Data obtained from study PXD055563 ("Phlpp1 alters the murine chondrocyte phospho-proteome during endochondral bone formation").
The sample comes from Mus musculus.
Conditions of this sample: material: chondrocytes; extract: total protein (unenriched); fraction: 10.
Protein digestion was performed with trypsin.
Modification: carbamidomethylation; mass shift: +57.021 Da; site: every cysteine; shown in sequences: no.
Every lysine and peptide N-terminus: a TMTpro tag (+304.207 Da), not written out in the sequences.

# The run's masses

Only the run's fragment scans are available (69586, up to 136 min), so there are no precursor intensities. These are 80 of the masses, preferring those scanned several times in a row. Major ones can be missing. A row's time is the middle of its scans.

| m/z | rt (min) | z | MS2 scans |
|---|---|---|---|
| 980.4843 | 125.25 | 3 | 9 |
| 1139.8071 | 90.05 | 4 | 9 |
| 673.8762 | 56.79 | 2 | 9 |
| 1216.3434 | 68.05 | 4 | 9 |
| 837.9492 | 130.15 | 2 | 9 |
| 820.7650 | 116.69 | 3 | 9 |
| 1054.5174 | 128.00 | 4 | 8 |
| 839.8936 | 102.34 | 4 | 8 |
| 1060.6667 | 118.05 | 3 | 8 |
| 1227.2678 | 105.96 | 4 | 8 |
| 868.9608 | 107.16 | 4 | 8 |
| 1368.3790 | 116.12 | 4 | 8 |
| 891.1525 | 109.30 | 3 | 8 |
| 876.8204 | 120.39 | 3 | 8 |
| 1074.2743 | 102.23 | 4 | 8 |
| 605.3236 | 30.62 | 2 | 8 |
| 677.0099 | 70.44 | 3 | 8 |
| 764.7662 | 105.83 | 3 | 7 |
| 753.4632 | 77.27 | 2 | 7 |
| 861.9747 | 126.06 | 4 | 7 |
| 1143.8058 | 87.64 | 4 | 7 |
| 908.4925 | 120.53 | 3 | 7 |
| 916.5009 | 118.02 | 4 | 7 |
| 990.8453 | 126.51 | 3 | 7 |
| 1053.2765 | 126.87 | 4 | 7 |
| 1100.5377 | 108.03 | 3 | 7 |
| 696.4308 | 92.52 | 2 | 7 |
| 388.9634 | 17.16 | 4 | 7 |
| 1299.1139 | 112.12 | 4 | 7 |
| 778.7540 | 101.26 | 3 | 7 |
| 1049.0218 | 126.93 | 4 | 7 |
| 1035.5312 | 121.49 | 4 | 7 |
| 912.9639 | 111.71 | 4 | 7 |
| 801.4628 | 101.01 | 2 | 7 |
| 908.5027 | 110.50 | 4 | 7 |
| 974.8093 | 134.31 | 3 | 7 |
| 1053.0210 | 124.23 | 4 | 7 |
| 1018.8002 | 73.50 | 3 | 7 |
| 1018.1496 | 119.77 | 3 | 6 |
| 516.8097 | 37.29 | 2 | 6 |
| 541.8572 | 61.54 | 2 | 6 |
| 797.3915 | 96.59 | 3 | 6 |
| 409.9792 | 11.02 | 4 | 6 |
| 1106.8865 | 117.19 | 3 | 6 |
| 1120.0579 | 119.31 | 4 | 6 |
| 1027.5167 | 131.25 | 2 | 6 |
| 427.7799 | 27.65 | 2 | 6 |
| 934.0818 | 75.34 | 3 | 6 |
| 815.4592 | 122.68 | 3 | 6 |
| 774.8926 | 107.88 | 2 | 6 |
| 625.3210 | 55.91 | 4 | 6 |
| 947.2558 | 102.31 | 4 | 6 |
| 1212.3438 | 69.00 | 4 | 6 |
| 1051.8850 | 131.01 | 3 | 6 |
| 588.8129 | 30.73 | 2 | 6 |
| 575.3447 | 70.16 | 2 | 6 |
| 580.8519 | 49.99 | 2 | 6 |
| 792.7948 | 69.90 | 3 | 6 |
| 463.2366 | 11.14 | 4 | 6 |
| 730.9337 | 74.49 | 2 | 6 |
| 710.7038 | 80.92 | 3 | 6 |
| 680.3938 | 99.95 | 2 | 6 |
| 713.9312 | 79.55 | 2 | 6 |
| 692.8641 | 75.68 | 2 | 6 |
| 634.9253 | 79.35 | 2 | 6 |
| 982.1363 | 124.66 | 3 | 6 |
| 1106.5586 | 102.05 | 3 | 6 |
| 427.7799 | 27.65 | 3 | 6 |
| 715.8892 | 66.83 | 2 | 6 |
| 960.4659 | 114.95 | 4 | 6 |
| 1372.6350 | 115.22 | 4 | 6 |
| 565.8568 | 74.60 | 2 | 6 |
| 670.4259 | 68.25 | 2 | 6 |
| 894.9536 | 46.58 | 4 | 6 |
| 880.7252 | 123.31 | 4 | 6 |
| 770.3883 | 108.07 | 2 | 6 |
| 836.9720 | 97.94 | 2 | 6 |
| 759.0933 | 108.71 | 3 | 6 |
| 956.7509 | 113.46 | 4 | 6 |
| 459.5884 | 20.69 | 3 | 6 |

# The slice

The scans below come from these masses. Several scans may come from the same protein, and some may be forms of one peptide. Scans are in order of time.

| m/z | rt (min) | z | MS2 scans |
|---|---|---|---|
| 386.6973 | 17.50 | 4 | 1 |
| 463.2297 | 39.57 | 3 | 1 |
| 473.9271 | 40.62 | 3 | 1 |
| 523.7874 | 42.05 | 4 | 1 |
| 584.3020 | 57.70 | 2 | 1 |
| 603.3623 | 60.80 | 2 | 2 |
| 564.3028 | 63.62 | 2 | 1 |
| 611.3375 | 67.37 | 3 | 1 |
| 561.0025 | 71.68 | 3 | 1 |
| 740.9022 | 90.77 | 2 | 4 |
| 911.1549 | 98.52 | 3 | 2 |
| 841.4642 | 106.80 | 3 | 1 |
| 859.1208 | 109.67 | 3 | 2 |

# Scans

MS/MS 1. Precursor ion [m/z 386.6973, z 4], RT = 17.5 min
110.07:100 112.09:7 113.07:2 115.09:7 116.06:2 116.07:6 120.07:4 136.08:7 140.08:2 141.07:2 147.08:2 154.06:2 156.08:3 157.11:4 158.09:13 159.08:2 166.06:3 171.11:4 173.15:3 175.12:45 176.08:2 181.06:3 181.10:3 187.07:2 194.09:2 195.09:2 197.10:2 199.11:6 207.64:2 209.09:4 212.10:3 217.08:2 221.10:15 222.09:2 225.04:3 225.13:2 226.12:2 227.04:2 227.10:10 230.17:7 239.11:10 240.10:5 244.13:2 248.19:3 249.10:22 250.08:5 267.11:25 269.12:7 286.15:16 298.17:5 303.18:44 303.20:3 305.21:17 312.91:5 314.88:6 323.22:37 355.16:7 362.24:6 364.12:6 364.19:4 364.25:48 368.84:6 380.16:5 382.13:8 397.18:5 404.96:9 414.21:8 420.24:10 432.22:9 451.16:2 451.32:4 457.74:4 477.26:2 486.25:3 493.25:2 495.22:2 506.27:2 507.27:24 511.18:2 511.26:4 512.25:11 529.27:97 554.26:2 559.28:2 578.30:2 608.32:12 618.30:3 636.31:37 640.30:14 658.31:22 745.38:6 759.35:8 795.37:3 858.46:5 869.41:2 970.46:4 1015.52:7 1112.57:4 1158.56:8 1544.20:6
Matched peaks:
ion	m/z
y1 +R	175.12
y2 +Q	303.18
y3 +E	432.22
y4 +P	529.27
y5 +E	658.31
y6 +H	795.37
y1-18	157.11
y1-17	158.09
y2-17	286.15
y3-18	414.21
y4-18	511.26
y4-17	512.25
y5-18	640.30
int EP-28	199.11
int EP-18	209.09
int EP	227.10
int EH-28	239.11
int EH-18	249.10
int EH	267.11
int PEQ	355.16
int DEH-18	364.12
int DEH	382.13
int DEHE	511.18
imm(H)	110.07
imm(R-17)	112.09
intact tag	305.21
Ranked matches:
#1 LSDEHEPEQR: 0.99
Protein: Lariat debranching enzyme (Dbr1, Q923B1)

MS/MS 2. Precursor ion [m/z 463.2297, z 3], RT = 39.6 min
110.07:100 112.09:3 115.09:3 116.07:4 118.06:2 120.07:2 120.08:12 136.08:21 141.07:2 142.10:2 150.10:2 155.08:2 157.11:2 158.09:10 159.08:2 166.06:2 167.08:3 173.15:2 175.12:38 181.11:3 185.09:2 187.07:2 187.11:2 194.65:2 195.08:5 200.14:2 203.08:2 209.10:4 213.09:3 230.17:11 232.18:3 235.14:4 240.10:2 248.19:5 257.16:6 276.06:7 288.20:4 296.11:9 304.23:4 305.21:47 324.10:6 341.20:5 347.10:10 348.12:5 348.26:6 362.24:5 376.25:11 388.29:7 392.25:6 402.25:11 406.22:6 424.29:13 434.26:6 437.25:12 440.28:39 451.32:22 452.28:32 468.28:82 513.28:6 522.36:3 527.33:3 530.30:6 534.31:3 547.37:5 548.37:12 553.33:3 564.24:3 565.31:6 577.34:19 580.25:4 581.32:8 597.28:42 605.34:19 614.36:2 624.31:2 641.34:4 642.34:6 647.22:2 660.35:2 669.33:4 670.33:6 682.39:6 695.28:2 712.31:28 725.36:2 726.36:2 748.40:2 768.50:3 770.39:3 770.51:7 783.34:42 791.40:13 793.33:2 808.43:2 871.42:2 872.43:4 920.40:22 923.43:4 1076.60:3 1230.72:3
Matched peaks:
ion	m/z
y1 +R	175.12
y3 +YV	437.25
y4 +C	597.28
y5 +D	712.31
y6 +A	783.34
y7 +H	920.40
b1 +Y	468.28
b2 +H	605.34
b4 +AD	791.40
y1-18	157.11
y1-17	158.09
y2-17	257.16
y4-17	580.25
y5-17	695.28
a1	440.28
a2	577.34
int AD-28	159.08
int HA-28	181.11
int AD	187.07
int HA	209.10
int DC	276.06
int CY-28	296.11
int CY	324.10
int ADC	347.10
imm(H)	110.07
imm(R-17)	112.09
imm(Y)	136.08
intact tag	305.21
Ranked matches:
#1 YHADCYVR: 0.99
Protein: 1-acyl-sn-glycerol-3-phosphate acyltransferase delta (Agpat4, Q8K4X7)

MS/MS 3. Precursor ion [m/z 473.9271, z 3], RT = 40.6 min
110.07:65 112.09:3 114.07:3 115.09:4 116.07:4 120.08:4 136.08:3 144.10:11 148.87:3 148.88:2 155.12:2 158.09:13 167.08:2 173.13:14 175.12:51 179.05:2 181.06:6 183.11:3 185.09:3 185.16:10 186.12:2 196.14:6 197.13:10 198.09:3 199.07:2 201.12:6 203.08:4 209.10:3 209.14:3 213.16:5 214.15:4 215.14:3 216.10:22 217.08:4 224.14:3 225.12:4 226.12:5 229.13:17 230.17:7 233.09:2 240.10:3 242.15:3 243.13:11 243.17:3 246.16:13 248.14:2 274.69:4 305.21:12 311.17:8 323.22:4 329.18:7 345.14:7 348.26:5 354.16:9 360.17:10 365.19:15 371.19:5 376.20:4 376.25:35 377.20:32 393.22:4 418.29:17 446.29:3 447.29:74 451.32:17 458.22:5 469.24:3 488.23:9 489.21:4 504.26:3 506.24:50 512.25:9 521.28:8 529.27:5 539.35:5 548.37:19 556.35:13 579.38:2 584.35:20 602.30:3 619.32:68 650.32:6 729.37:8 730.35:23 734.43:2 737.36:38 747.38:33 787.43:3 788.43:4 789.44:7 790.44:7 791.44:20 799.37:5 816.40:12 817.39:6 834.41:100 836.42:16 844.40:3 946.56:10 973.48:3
Matched peaks:
ion	m/z
y1 +R	175.12
y2 +A	246.16
y3 +F	393.22
y4 +Q	521.28
y5 +E	650.32
y6 +S	737.36
y7 +V	836.42
y8 +H	973.48
b1 +A	376.25
b2 +A	447.29
b3 +H	584.35
y1-17	158.09
y2-17	229.13
y3-17	376.20
y4-17	504.26
a1	348.26
a3	556.35
int SEQ	345.14
imm(H)	110.07
imm(R-17)	112.09
imm(F)	120.08
intact tag	305.21
Ranked matches:
#1 AAHVSEQFAR: 0.99
Protein: Cullin-7 (Cul7, Q8VE73)

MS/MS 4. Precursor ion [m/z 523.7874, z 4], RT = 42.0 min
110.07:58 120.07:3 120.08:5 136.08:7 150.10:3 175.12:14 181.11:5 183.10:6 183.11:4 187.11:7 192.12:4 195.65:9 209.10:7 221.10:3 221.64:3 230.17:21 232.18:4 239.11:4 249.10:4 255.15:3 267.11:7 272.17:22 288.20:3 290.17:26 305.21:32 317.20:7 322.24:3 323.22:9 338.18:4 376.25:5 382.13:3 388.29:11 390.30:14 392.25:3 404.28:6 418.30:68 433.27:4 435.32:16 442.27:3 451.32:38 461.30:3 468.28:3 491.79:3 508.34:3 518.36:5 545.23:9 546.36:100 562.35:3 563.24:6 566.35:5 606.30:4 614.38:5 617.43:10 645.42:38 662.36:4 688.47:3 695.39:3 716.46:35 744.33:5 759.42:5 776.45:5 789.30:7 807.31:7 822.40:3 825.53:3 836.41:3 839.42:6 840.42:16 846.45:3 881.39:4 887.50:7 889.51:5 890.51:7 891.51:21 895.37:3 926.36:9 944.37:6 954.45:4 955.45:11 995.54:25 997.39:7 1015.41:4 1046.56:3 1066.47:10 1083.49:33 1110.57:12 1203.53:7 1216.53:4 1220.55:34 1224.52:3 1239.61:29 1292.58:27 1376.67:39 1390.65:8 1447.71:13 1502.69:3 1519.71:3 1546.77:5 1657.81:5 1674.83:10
Matched peaks:
ion	m/z
y1 +K	451.32
y2 +D	566.35
y3 +E	695.39
y6 +SGR	995.54
y7 +D	1110.57
y8 +E	1239.61
y9 +H	1376.67
y10 +A	1447.71
y11 +V	1546.77
y12 +Q	1674.83
b1 +I	418.30
b2 +Q	546.36
b3 +V	645.42
b4 +A	716.46
b6(2+) +HE	491.79
y12-17	1657.81
a1	390.30
a2	518.36
a3	617.43
a4	688.47
parent(2+)	1046.56
int AH-28	181.11
int AH	209.10
int HE-28	239.11
int HE-18	249.10
int HE	267.11
int HED	382.13
imm(H)	110.07
intact tag	305.21
Ranked matches:
#1 IQVAHEDSGREDK: 0.99
Protein: Cullin-7 (Cul7, Q8VE73)

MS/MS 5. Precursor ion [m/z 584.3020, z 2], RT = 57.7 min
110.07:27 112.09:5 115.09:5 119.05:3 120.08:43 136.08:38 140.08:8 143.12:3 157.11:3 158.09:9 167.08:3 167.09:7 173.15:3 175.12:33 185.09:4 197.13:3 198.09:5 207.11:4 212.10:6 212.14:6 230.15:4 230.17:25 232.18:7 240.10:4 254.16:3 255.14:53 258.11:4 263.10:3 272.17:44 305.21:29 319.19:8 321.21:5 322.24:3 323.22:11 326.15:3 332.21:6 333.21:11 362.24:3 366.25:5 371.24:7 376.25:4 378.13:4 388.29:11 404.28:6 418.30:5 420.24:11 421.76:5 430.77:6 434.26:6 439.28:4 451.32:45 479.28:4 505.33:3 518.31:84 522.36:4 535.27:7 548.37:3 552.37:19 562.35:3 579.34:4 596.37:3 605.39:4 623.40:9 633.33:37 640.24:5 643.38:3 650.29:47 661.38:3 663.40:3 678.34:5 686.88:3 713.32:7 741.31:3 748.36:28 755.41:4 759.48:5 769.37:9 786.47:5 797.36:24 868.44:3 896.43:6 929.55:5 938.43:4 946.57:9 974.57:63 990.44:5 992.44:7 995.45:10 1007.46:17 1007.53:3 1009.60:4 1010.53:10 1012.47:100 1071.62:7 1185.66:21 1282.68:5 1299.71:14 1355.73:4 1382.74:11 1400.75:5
Matched peaks:
ion	m/z
y1 +R	175.12
y2 +P	272.17
y3 +V	371.24
y4 +F	518.31
y5 +D	633.33
y6 +D	748.36
b1 +D	420.24
b2 +D	535.27
b3 +D	650.29
b4 +F	797.36
b5 +V	896.43
y1-18	157.11
y1-17	158.09
y2-18	254.16
y2-17	255.14
a4	769.37
a5	868.44
int DDF	378.13
imm(R-17)	112.09
imm(F)	120.08
intact tag	305.21
Ranked matches:
#1 DDDFVPR: 0.99
Protein: Cullin-7 (Cul7, Q8VE73)

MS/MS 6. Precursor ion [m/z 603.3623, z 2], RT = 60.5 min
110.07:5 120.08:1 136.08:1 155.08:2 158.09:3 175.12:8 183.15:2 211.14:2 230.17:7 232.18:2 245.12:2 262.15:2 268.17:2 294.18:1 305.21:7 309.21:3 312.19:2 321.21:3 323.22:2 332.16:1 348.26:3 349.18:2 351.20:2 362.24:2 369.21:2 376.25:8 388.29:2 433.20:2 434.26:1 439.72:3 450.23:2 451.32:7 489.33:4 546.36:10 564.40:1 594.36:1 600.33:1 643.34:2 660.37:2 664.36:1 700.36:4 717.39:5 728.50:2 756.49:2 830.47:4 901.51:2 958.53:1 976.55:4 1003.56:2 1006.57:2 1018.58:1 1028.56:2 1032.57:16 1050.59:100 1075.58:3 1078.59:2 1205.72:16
Matched peaks:
ion	m/z
y1 +R	175.12
y2 +S	262.15
y3 +S	349.18
y4 +T	450.23
y6 +PL	660.37
y7 +G	717.39
y8 +I	830.47
b1 +A	376.25
b2 +I	489.33
b3 +G	546.36
b5 +PL	756.49
y1-17	158.09
y2-17	245.12
y3-17	332.16
y4-17	433.20
y6-17	643.34
y7-17	700.36
a1	348.26
a5	728.50
parent-18(2+)	594.36
parent	1205.72
int IGP	268.17
int PLT-18	294.18
int PLT	312.19
int GPLT	369.21
intact tag	305.21
Ranked matches:
#1 AIGPLTSSR: 0.99
Protein: Cullin-7 (Cul7, Q8VE73)

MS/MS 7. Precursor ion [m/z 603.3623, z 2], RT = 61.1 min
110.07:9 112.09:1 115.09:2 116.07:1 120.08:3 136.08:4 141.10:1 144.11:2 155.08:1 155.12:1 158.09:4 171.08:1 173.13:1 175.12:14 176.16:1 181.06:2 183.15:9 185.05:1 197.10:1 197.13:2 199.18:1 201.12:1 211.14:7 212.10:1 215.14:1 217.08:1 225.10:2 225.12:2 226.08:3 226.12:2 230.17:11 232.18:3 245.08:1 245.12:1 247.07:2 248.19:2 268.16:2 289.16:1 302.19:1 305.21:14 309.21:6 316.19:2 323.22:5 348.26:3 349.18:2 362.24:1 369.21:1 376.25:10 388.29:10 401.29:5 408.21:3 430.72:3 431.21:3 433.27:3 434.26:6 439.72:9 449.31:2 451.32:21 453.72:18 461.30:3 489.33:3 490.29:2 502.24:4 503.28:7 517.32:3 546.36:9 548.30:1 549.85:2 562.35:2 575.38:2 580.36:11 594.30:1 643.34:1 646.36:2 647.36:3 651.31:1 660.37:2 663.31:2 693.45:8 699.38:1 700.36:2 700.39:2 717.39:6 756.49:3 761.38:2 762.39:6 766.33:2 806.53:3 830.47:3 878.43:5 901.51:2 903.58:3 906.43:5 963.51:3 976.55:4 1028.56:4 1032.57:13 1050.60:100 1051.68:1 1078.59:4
Same precursor as scan 6. Recurring here: that scan's b2, b3, b5, y1, y3, y6, y7 and y8.
Matched peaks:
ion	m/z
y1 +R	175.12
y3 +SS	349.18
y6 +PLT	660.37
y7 +G	717.39
y8 +I	830.47
b1 +A	376.25
b2 +I	489.33
b3 +G	546.36
b5 +PL	756.49
y1-17	158.09
y2-17	245.12
y6-17	643.34
y7-18	699.38
y7-17	700.36
a1	348.26
imm(R-17)	112.09
intact tag	305.21
Ranked matches:
#1 AIGPLTSSR: 0.90
Protein: Cullin-7 (Cul7, Q8VE73)

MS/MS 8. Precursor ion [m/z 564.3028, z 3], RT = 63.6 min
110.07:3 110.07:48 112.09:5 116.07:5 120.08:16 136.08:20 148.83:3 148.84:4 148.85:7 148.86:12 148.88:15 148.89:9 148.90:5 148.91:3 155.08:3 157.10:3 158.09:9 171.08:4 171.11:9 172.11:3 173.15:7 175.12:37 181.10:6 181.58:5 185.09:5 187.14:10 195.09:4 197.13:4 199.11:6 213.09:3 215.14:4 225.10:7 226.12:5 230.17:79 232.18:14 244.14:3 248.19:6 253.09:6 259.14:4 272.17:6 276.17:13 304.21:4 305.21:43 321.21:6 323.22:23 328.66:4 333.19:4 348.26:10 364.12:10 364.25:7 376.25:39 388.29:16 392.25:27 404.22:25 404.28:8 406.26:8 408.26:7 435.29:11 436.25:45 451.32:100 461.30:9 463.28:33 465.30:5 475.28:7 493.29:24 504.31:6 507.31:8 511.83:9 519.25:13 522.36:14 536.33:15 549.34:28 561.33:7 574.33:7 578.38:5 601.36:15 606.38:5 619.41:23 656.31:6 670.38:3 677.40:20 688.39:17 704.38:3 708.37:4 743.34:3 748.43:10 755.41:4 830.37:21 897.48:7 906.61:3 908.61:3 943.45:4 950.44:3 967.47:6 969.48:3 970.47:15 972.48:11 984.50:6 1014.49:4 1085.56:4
Matched peaks:
ion	m/z
y1 +R	175.12
y2 +T	276.17
y3 +G	333.19
y4 +A	404.22
y5 +D	519.25
y6 +H	656.31
y6(2+)	328.66
y7 +S	743.34
y8 +S	830.37
y9 +L	943.45
y10 +A	1014.49
b1 +M	436.25
b2 +I	549.34
b3 +Q	677.40
b4 +A	748.43
b11(2+)	708.37
y1-17	158.09
y2-17	259.14
a1	408.26
imm(H)	110.07
imm(R-17)	112.09
intact tag	305.21
Ranked matches:
#1 MIQALSSHDAGTR: 0.99
Protein: Cullin-7 (Cul7, Q8VE73)

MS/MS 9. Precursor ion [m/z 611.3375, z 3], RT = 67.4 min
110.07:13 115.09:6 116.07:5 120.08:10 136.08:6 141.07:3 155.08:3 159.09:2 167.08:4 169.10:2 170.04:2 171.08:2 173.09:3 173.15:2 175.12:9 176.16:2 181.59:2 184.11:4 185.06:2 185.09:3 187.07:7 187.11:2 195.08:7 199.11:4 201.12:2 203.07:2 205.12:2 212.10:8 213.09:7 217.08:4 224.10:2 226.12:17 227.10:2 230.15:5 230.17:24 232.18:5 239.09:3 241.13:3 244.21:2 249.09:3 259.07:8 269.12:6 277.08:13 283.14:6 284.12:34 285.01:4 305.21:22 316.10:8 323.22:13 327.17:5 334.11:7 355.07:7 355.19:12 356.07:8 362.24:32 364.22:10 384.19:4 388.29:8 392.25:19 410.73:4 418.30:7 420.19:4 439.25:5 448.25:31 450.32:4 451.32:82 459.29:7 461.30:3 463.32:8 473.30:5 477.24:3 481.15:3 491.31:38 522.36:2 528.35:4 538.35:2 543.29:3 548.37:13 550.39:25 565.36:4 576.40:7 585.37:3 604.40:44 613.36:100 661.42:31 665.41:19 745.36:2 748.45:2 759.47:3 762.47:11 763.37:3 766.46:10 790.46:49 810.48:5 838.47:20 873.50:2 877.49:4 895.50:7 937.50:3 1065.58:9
Matched peaks:
ion	m/z
y1 +K	451.32
y2 +V	550.39
y3 +D	665.41
y4 +T	766.46
y5 +E	895.50
y5(2+)	448.25
b1 +S	392.25
b2 +V	491.31
b3 +L	604.40
b4 +G	661.42
b5 +E	790.46
b6 +M(ox)	937.50
y4-18	748.45
y5-18	877.49
y5-18(2+)	439.25
b2-18	473.30
b6-64	873.50
a2	463.32
a3	576.40
a5	762.47
int GEM(ox)-18	316.10
int GEM(ox)	334.11
intact tag	305.21
Ranked matches:
#1 SVLGEM(ox)ETDVK: 0.99
Protein: Cullin-7 (Cul7, Q8VE73)

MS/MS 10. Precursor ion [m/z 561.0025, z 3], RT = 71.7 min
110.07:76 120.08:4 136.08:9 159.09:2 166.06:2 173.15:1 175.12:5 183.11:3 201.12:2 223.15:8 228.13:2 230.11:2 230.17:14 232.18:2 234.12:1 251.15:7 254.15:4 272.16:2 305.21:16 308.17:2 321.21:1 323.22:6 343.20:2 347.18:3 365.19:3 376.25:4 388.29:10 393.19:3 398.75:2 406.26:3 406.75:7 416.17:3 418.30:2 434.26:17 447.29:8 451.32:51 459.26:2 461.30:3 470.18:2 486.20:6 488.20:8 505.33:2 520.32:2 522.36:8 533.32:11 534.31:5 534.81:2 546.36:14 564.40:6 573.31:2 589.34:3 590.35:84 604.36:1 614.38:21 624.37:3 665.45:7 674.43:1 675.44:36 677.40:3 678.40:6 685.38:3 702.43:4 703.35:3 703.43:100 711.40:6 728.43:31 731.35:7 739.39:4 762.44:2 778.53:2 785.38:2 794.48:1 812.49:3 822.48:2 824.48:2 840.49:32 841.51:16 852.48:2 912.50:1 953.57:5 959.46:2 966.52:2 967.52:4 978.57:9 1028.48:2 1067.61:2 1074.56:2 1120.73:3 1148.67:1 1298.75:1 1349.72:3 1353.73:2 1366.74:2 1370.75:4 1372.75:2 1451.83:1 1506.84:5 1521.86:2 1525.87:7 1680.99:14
Matched peaks:
ion	m/z
y1 +K	451.32
y2 +Y	614.38
y3 +N	728.43
y4 +L	841.51
y5 +H	978.57
y7 +GI	1148.67
b1 +E	434.26
b2 +V	533.32
b3 +G	590.35
b4 +I	703.43
b5 +H	840.49
b6 +L	953.57
b7 +N	1067.61
b7(2+)	534.31
y3-17	711.40
y4-17	824.48
b5-18	822.48
a1	406.26
a2	505.33
a4	675.44
a5	812.49
parent	1680.99
int IH-28	223.15
int LN	228.13
int IH	251.15
int GIH	308.17
int HLN	365.19
imm(H)	110.07
imm(Y)	136.08
intact tag	305.21
Ranked matches:
#1 EVGIHLNYK: 0.99
Protein: Complement component receptor 1-like protein (Cr1l, Q64735)

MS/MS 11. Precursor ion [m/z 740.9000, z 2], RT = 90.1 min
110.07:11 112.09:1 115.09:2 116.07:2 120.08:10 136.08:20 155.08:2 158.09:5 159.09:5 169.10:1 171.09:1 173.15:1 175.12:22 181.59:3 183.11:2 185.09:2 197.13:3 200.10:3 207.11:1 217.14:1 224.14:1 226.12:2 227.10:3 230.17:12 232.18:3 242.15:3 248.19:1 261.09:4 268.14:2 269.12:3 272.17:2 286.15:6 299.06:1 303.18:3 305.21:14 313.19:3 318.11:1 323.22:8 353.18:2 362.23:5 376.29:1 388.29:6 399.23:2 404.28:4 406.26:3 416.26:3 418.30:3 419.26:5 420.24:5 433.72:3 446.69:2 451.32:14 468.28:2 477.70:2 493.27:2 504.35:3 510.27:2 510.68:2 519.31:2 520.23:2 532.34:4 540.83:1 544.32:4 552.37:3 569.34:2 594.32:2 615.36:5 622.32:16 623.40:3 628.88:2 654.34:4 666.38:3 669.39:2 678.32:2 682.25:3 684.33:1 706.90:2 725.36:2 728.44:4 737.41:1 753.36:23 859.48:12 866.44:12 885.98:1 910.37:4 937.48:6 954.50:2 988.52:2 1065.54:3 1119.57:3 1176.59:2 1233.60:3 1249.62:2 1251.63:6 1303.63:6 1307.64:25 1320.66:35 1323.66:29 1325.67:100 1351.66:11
Matched peaks:
ion	m/z
y1 +R	175.12
y2 +Q	303.18
y3 +L	416.26
y4 +Q	544.32
y5 +A	615.36
y6 +L	728.44
y7 +M	859.48
y8 +E	988.52
y9 +M	1119.57
b1 +G	362.23
b2 +M	493.27
b3 +E	622.32
b4 +M	753.36
b5 +L	866.44
b6 +A	937.48
b7 +Q	1065.54
y1-17	158.09
y2-17	286.15
y3-17	399.23
a3	594.32
a4	725.36
int LAQ	313.19
imm(R-17)	112.09
intact tag	305.21
Ranked matches:
#1 GMEMLAQLQR: 0.99
Protein: Cullin-7 (Cul7, Q8VE73)

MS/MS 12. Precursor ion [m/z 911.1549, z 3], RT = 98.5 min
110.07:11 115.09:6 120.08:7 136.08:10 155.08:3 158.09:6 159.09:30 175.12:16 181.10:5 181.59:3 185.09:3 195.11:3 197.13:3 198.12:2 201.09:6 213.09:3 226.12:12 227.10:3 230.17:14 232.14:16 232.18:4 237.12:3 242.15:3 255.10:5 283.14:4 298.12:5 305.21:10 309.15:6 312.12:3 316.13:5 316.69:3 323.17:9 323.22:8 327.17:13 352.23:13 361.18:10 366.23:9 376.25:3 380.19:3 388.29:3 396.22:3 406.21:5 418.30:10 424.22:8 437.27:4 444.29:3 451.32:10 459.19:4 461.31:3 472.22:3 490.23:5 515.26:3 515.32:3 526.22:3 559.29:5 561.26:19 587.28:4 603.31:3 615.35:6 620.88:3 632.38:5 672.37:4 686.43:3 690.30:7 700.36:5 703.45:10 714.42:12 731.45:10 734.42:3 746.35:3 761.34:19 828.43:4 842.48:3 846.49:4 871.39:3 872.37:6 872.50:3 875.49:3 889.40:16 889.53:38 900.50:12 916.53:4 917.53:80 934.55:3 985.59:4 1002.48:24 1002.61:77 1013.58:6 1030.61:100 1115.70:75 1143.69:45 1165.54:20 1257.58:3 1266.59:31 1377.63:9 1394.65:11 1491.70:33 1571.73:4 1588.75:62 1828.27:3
Matched peaks:
ion	m/z
y1 +R	175.12
y2 +G	232.14
y3 +E	361.18
y3(2+)	181.10
y4 +E	490.23
y5 +A	561.26
y6 +E	690.30
y7 +A	761.34
y8 +Q	889.40
y9 +L	1002.48
y10 +Y	1165.54
y11 +T	1266.59
y12 +Q	1394.65
y13 +P	1491.70
y13(2+)	746.35
y14 +P	1588.75
b1 +R	461.31
b3 +GN	632.38
b3(2+)	316.69
b4 +V	731.45
b4(2+)	366.23
b5 +W	917.53
b6 +L	1030.61
b7 +I	1143.69
b8(2+) +P	620.88
y1-17	158.09
y4-18	472.22
y8-18	871.39
y8-17	872.37
y12-17	1377.63
y14-17	1571.73
b3-17	615.35
b4-17	714.42
b5-17	900.50
b6-17	1013.58
a4	703.45
a5	889.53
a6	1002.61
a7	1115.70
int PP	195.11
int PQ-28	198.12
int AE	201.09
int PQ	226.12
int LQ	242.15
int PQT-18	309.15
int PPQ	323.17
int PQT	327.17
int PPQT	424.22
int PPQTY	587.28
int PQTYL	603.31
int PPQTYL	700.36
imm(Y)	136.08
imm(W)	159.09
intact tag	305.21
Ranked matches:
#1 RGNVWLIPPQTYLQAEAEEGR: 0.99
Protein: Cullin-7 (Cul7, Q8VE73)

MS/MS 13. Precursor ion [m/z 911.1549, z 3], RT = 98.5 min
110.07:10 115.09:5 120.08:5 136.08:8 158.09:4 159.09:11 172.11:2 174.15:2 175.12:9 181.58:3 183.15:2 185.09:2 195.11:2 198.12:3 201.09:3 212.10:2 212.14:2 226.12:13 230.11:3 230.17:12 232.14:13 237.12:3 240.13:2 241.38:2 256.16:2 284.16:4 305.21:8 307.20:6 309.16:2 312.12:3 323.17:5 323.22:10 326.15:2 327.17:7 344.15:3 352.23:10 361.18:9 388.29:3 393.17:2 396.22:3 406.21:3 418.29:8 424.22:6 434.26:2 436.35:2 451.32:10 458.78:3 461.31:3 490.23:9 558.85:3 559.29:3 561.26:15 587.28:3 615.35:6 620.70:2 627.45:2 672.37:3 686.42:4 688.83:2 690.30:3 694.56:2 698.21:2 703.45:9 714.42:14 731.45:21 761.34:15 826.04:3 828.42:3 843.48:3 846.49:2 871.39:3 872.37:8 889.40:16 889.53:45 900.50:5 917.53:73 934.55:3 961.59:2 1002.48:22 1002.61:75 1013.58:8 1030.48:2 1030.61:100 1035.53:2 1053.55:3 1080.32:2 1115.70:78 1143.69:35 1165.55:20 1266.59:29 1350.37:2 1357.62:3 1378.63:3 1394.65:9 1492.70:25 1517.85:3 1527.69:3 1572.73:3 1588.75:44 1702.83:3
The same precursor as scan 12 and at about the same time. Recurring here: scan 12's y6, y7, y8, y9, y10, y11, y12 and y14.
Matched peaks:
ion	m/z
y1 +R	175.12
y2 +G	232.14
y3 +E	361.18
y4 +E	490.23
y5 +A	561.26
y6 +E	690.30
y7 +A	761.34
y8 +Q	889.40
y9 +L	1002.48
y10 +Y	1165.55
y11 +T	1266.59
y12 +Q	1394.65
y14 +PP	1588.75
b1 +R	461.31
b4 +GNV	731.45
b5 +W	917.53
b6 +L	1030.61
b7 +I	1143.69
y1-17	158.09
y3-17	344.15
y8-18	871.39
y8-17	872.37
y12-18(2+)	688.83
b3-17	615.35
b4-17	714.42
b5-17	900.50
b6-17	1013.58
a4	703.45
a5	889.53
a6	1002.61
a7	1115.70
int PP	195.11
int PQ-28	198.12
int AE	201.09
int QT-18	212.10
int PQ	226.12
int QT	230.11
int PQT-18	309.16
int PPQ	323.17
int PQT	327.17
int QTY	393.17
int PPQT	424.22
int PPQTY	587.28
imm(Y)	136.08
imm(W)	159.09
intact tag	305.21
Ranked matches:
#1 RGNVWLIPPQTYLQAEAEEGR: 0.99
Protein: Cullin-7 (Cul7, Q8VE73)

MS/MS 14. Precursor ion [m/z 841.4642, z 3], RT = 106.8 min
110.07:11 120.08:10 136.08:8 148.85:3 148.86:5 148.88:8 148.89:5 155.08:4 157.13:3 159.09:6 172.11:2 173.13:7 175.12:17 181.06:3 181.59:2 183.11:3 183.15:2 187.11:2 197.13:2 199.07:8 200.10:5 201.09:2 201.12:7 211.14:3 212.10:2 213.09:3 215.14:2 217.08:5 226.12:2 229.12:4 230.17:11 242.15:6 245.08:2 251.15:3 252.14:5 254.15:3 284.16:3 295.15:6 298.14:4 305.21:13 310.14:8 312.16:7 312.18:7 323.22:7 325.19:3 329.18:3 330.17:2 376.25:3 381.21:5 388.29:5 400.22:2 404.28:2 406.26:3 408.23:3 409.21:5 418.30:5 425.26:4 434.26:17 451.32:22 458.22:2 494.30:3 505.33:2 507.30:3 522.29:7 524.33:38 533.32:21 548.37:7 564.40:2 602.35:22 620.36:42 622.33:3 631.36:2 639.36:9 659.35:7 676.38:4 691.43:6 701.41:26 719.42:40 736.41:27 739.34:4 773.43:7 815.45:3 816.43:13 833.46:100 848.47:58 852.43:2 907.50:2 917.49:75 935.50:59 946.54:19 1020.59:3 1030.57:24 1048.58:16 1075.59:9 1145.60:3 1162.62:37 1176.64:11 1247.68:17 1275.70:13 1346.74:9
Matched peaks:
ion	m/z
y1 +R	175.12
y2 +H	312.18
y3 +L	425.26
y4 +V	524.33
y5 +D	639.36
y6 +P	736.41
y7 +P	833.46
y8 +L	946.54
y9 +E	1075.59
y10 +S	1162.62
y11 +I	1275.70
y12 +A	1346.74
b1 +E	434.26
b2 +V	533.32
b3 +S	620.36
b4 +V	719.42
b5 +E	848.47
b6 +S	935.50
b7 +L	1048.58
b8 +Q	1176.64
b9 +A	1247.68
y2-17	295.15
y3-17	408.23
y4-17	507.30
y5-17	622.33
y7-18	815.45
y7-17	816.43
b3-18	602.35
b4-18	701.41
b6-18	917.49
b7-18	1030.57
a1	406.26
a2	505.33
a4	691.43
a6	907.50
a7	1020.59
int QA-28	172.11
int SL-28	173.13
int SL-18	183.11
int LP-28	183.15
int VS	187.11
int ES-18	199.07
int QA	200.10
int SL	201.12
int LP	211.14
int PD	213.09
int ES	217.08
int VE	229.12
int LQ	242.15
int LH	251.15
int PPD	310.14
int PDV	312.16
int SLQ	329.18
int ESL	330.17
int SLQA	400.22
int PPDV	409.21
int ESLQ	458.22
int PPDVL	522.29
int PPDVLH	659.35
imm(H)	110.07
intact tag	305.21
Ranked matches:
#1 EVSVESLQAISELPPDVLHR: 0.99
Protein: Cullin-7 (Cul7, Q8VE73)

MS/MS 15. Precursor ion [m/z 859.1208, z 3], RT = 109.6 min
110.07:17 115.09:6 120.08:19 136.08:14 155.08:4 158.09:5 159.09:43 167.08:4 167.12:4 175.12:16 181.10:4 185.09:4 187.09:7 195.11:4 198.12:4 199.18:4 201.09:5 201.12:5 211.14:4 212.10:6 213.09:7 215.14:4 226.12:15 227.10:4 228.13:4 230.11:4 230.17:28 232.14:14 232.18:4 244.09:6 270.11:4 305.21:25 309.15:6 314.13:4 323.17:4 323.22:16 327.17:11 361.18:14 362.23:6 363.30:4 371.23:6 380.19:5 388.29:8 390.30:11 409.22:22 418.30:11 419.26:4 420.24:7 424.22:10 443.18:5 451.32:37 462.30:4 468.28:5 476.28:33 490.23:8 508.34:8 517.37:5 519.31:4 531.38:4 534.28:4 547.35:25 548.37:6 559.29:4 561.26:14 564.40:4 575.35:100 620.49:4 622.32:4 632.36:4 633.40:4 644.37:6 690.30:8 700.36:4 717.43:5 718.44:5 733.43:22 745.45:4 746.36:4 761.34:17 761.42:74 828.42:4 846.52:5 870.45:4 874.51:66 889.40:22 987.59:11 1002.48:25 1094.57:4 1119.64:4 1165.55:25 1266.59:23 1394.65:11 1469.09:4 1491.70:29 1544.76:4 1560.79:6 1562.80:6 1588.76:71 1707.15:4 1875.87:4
Relative to scan 12, this peptide measures about 156.10 Da lighter. Recurring here: scan 12's y8, y9, y10, y11, y12, y13, y13(2+) and y14. Shifted by that mass: that scan's b3 to 476.28 (b2 here), b4 to 575.35 (b3 here), b5 to 761.42 (b4 here), b6 to 874.51 (b5 here), b7 to 987.59 (b6 here).
Matched peaks:
ion	m/z
y1 +R	175.12
y2 +G	232.14
y3 +E	361.18
y3(2+)	181.10
y4 +E	490.23
y5 +A	561.26
y6 +E	690.30
y7 +A	761.34
y8 +Q	889.40
y9 +L	1002.48
y10 +Y	1165.55
y11 +T	1266.59
y12 +Q	1394.65
y13 +P	1491.70
y13(2+)	746.36
y14 +P	1588.76
b1 +G	362.23
b2 +N	476.28
b3 +V	575.35
b4 +W	761.42
b5 +L	874.51
b6 +I	987.59
y1-17	158.09
a3	547.35
a4	733.43
a5	846.52
int PP-28	167.12
int PP	195.11
int PQ-28	198.12
int AE	201.09
int IP	211.14
int QT-18	212.10
int PQ	226.12
int QT	230.11
int PQT-18	309.15
int PPQ	323.17
int PQT	327.17
int PPQT	424.22
int PPQTYL	700.36
imm(Y)	136.08
imm(W)	159.09
intact tag	305.21
Ranked matches:
#1 GNVWLIPPQTYLQAEAEEGR: 0.99
Protein: Cullin-7 (Cul7, Q8VE73)

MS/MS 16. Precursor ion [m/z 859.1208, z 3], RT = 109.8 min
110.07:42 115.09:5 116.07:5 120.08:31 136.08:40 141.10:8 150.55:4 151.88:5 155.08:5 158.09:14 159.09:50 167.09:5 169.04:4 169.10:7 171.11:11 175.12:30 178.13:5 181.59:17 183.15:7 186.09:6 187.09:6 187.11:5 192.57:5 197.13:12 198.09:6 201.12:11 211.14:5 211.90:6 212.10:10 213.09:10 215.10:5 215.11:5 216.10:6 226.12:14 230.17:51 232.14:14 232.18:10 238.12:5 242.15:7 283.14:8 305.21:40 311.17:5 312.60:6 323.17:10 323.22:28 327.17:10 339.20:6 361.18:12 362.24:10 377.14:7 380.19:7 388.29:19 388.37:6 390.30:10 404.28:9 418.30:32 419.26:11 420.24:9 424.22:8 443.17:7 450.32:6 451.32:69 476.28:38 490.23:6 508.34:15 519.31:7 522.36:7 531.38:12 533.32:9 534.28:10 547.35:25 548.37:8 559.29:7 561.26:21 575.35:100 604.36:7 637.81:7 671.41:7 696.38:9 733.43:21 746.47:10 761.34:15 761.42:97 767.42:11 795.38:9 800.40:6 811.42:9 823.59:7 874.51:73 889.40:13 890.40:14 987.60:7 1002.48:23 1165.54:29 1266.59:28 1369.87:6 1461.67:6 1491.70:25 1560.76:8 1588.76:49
The same precursor as scan 15 and at about the same time. The peaks in common include that scan's y5, y7, y8, y9, y10, y11, y13 and y14.
Matched peaks:
ion	m/z
y1 +R	175.12
y2 +G	232.14
y3 +E	361.18
y4 +E	490.23
y5 +A	561.26
y7 +AE	761.34
y8 +Q	889.40
y9 +L	1002.48
y10 +Y	1165.54
y11 +T	1266.59
y13 +PQ	1491.70
y14 +P	1588.76
b1 +G	362.24
b2 +N	476.28
b3 +V	575.35
b4 +W	761.42
b5 +L	874.51
b6 +I	987.60
y1-17	158.09
y2-17	215.11
a3	547.35
a4	733.43
int IP-28	183.15
int IP	211.14
int PQ	226.12
int LQ	242.15
int PPQ	323.17
int PQT	327.17
int PPQT	424.22
imm(Y)	136.08
imm(W)	159.09
intact tag	305.21
y8 iso1	890.40
Ranked matches:
#1 GNVWLIPPQTYLQAEAEEGR: 0.99
Protein: Cullin-7 (Cul7, Q8VE73)

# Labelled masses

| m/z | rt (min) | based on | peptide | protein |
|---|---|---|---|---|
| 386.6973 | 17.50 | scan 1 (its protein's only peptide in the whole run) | LSDEHEPEQR | Dbr1 (rests on one peptide) |
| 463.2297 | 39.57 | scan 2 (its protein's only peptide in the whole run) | YHADCYVR | Agpat4 (rests on one peptide) |
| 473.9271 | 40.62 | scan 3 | AAHVSEQFAR | Cul7 |
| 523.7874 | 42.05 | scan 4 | IQVAHEDSGREDK | Cul7 |
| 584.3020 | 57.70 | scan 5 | DDDFVPR | Cul7 |
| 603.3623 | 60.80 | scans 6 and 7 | AIGPLTSSR | Cul7 |
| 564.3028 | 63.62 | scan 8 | MIQALSSHDAGTR | Cul7 |
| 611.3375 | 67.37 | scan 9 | SVLGEM(ox)ETDVK | Cul7 |
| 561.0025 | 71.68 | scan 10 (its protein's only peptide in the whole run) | EVGIHLNYK | Cr1l (rests on one peptide) |
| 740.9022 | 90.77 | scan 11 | GMEMLAQLQR | Cul7 |
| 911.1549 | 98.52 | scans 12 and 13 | RGNVWLIPPQTYLQAEAEEGR | Cul7 |
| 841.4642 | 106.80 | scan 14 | EVSVESLQAISELPPDVLHR | Cul7 |
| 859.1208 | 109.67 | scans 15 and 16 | GNVWLIPPQTYLQAEAEEGR | Cul7 |

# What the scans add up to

- Scans 3, 4, 5, 6, 7, 8, 9, 11, 12, 13, 14, 15 and 16: 10 peptides of Cullin-7 (Cul7, Q8VE73). These scans cover residues 103-113, 182-194, 1144-1150, 1192-1201, 1217-1226, 1319-1331, 1472-1500 and 1529-1549 of its 1689 residues.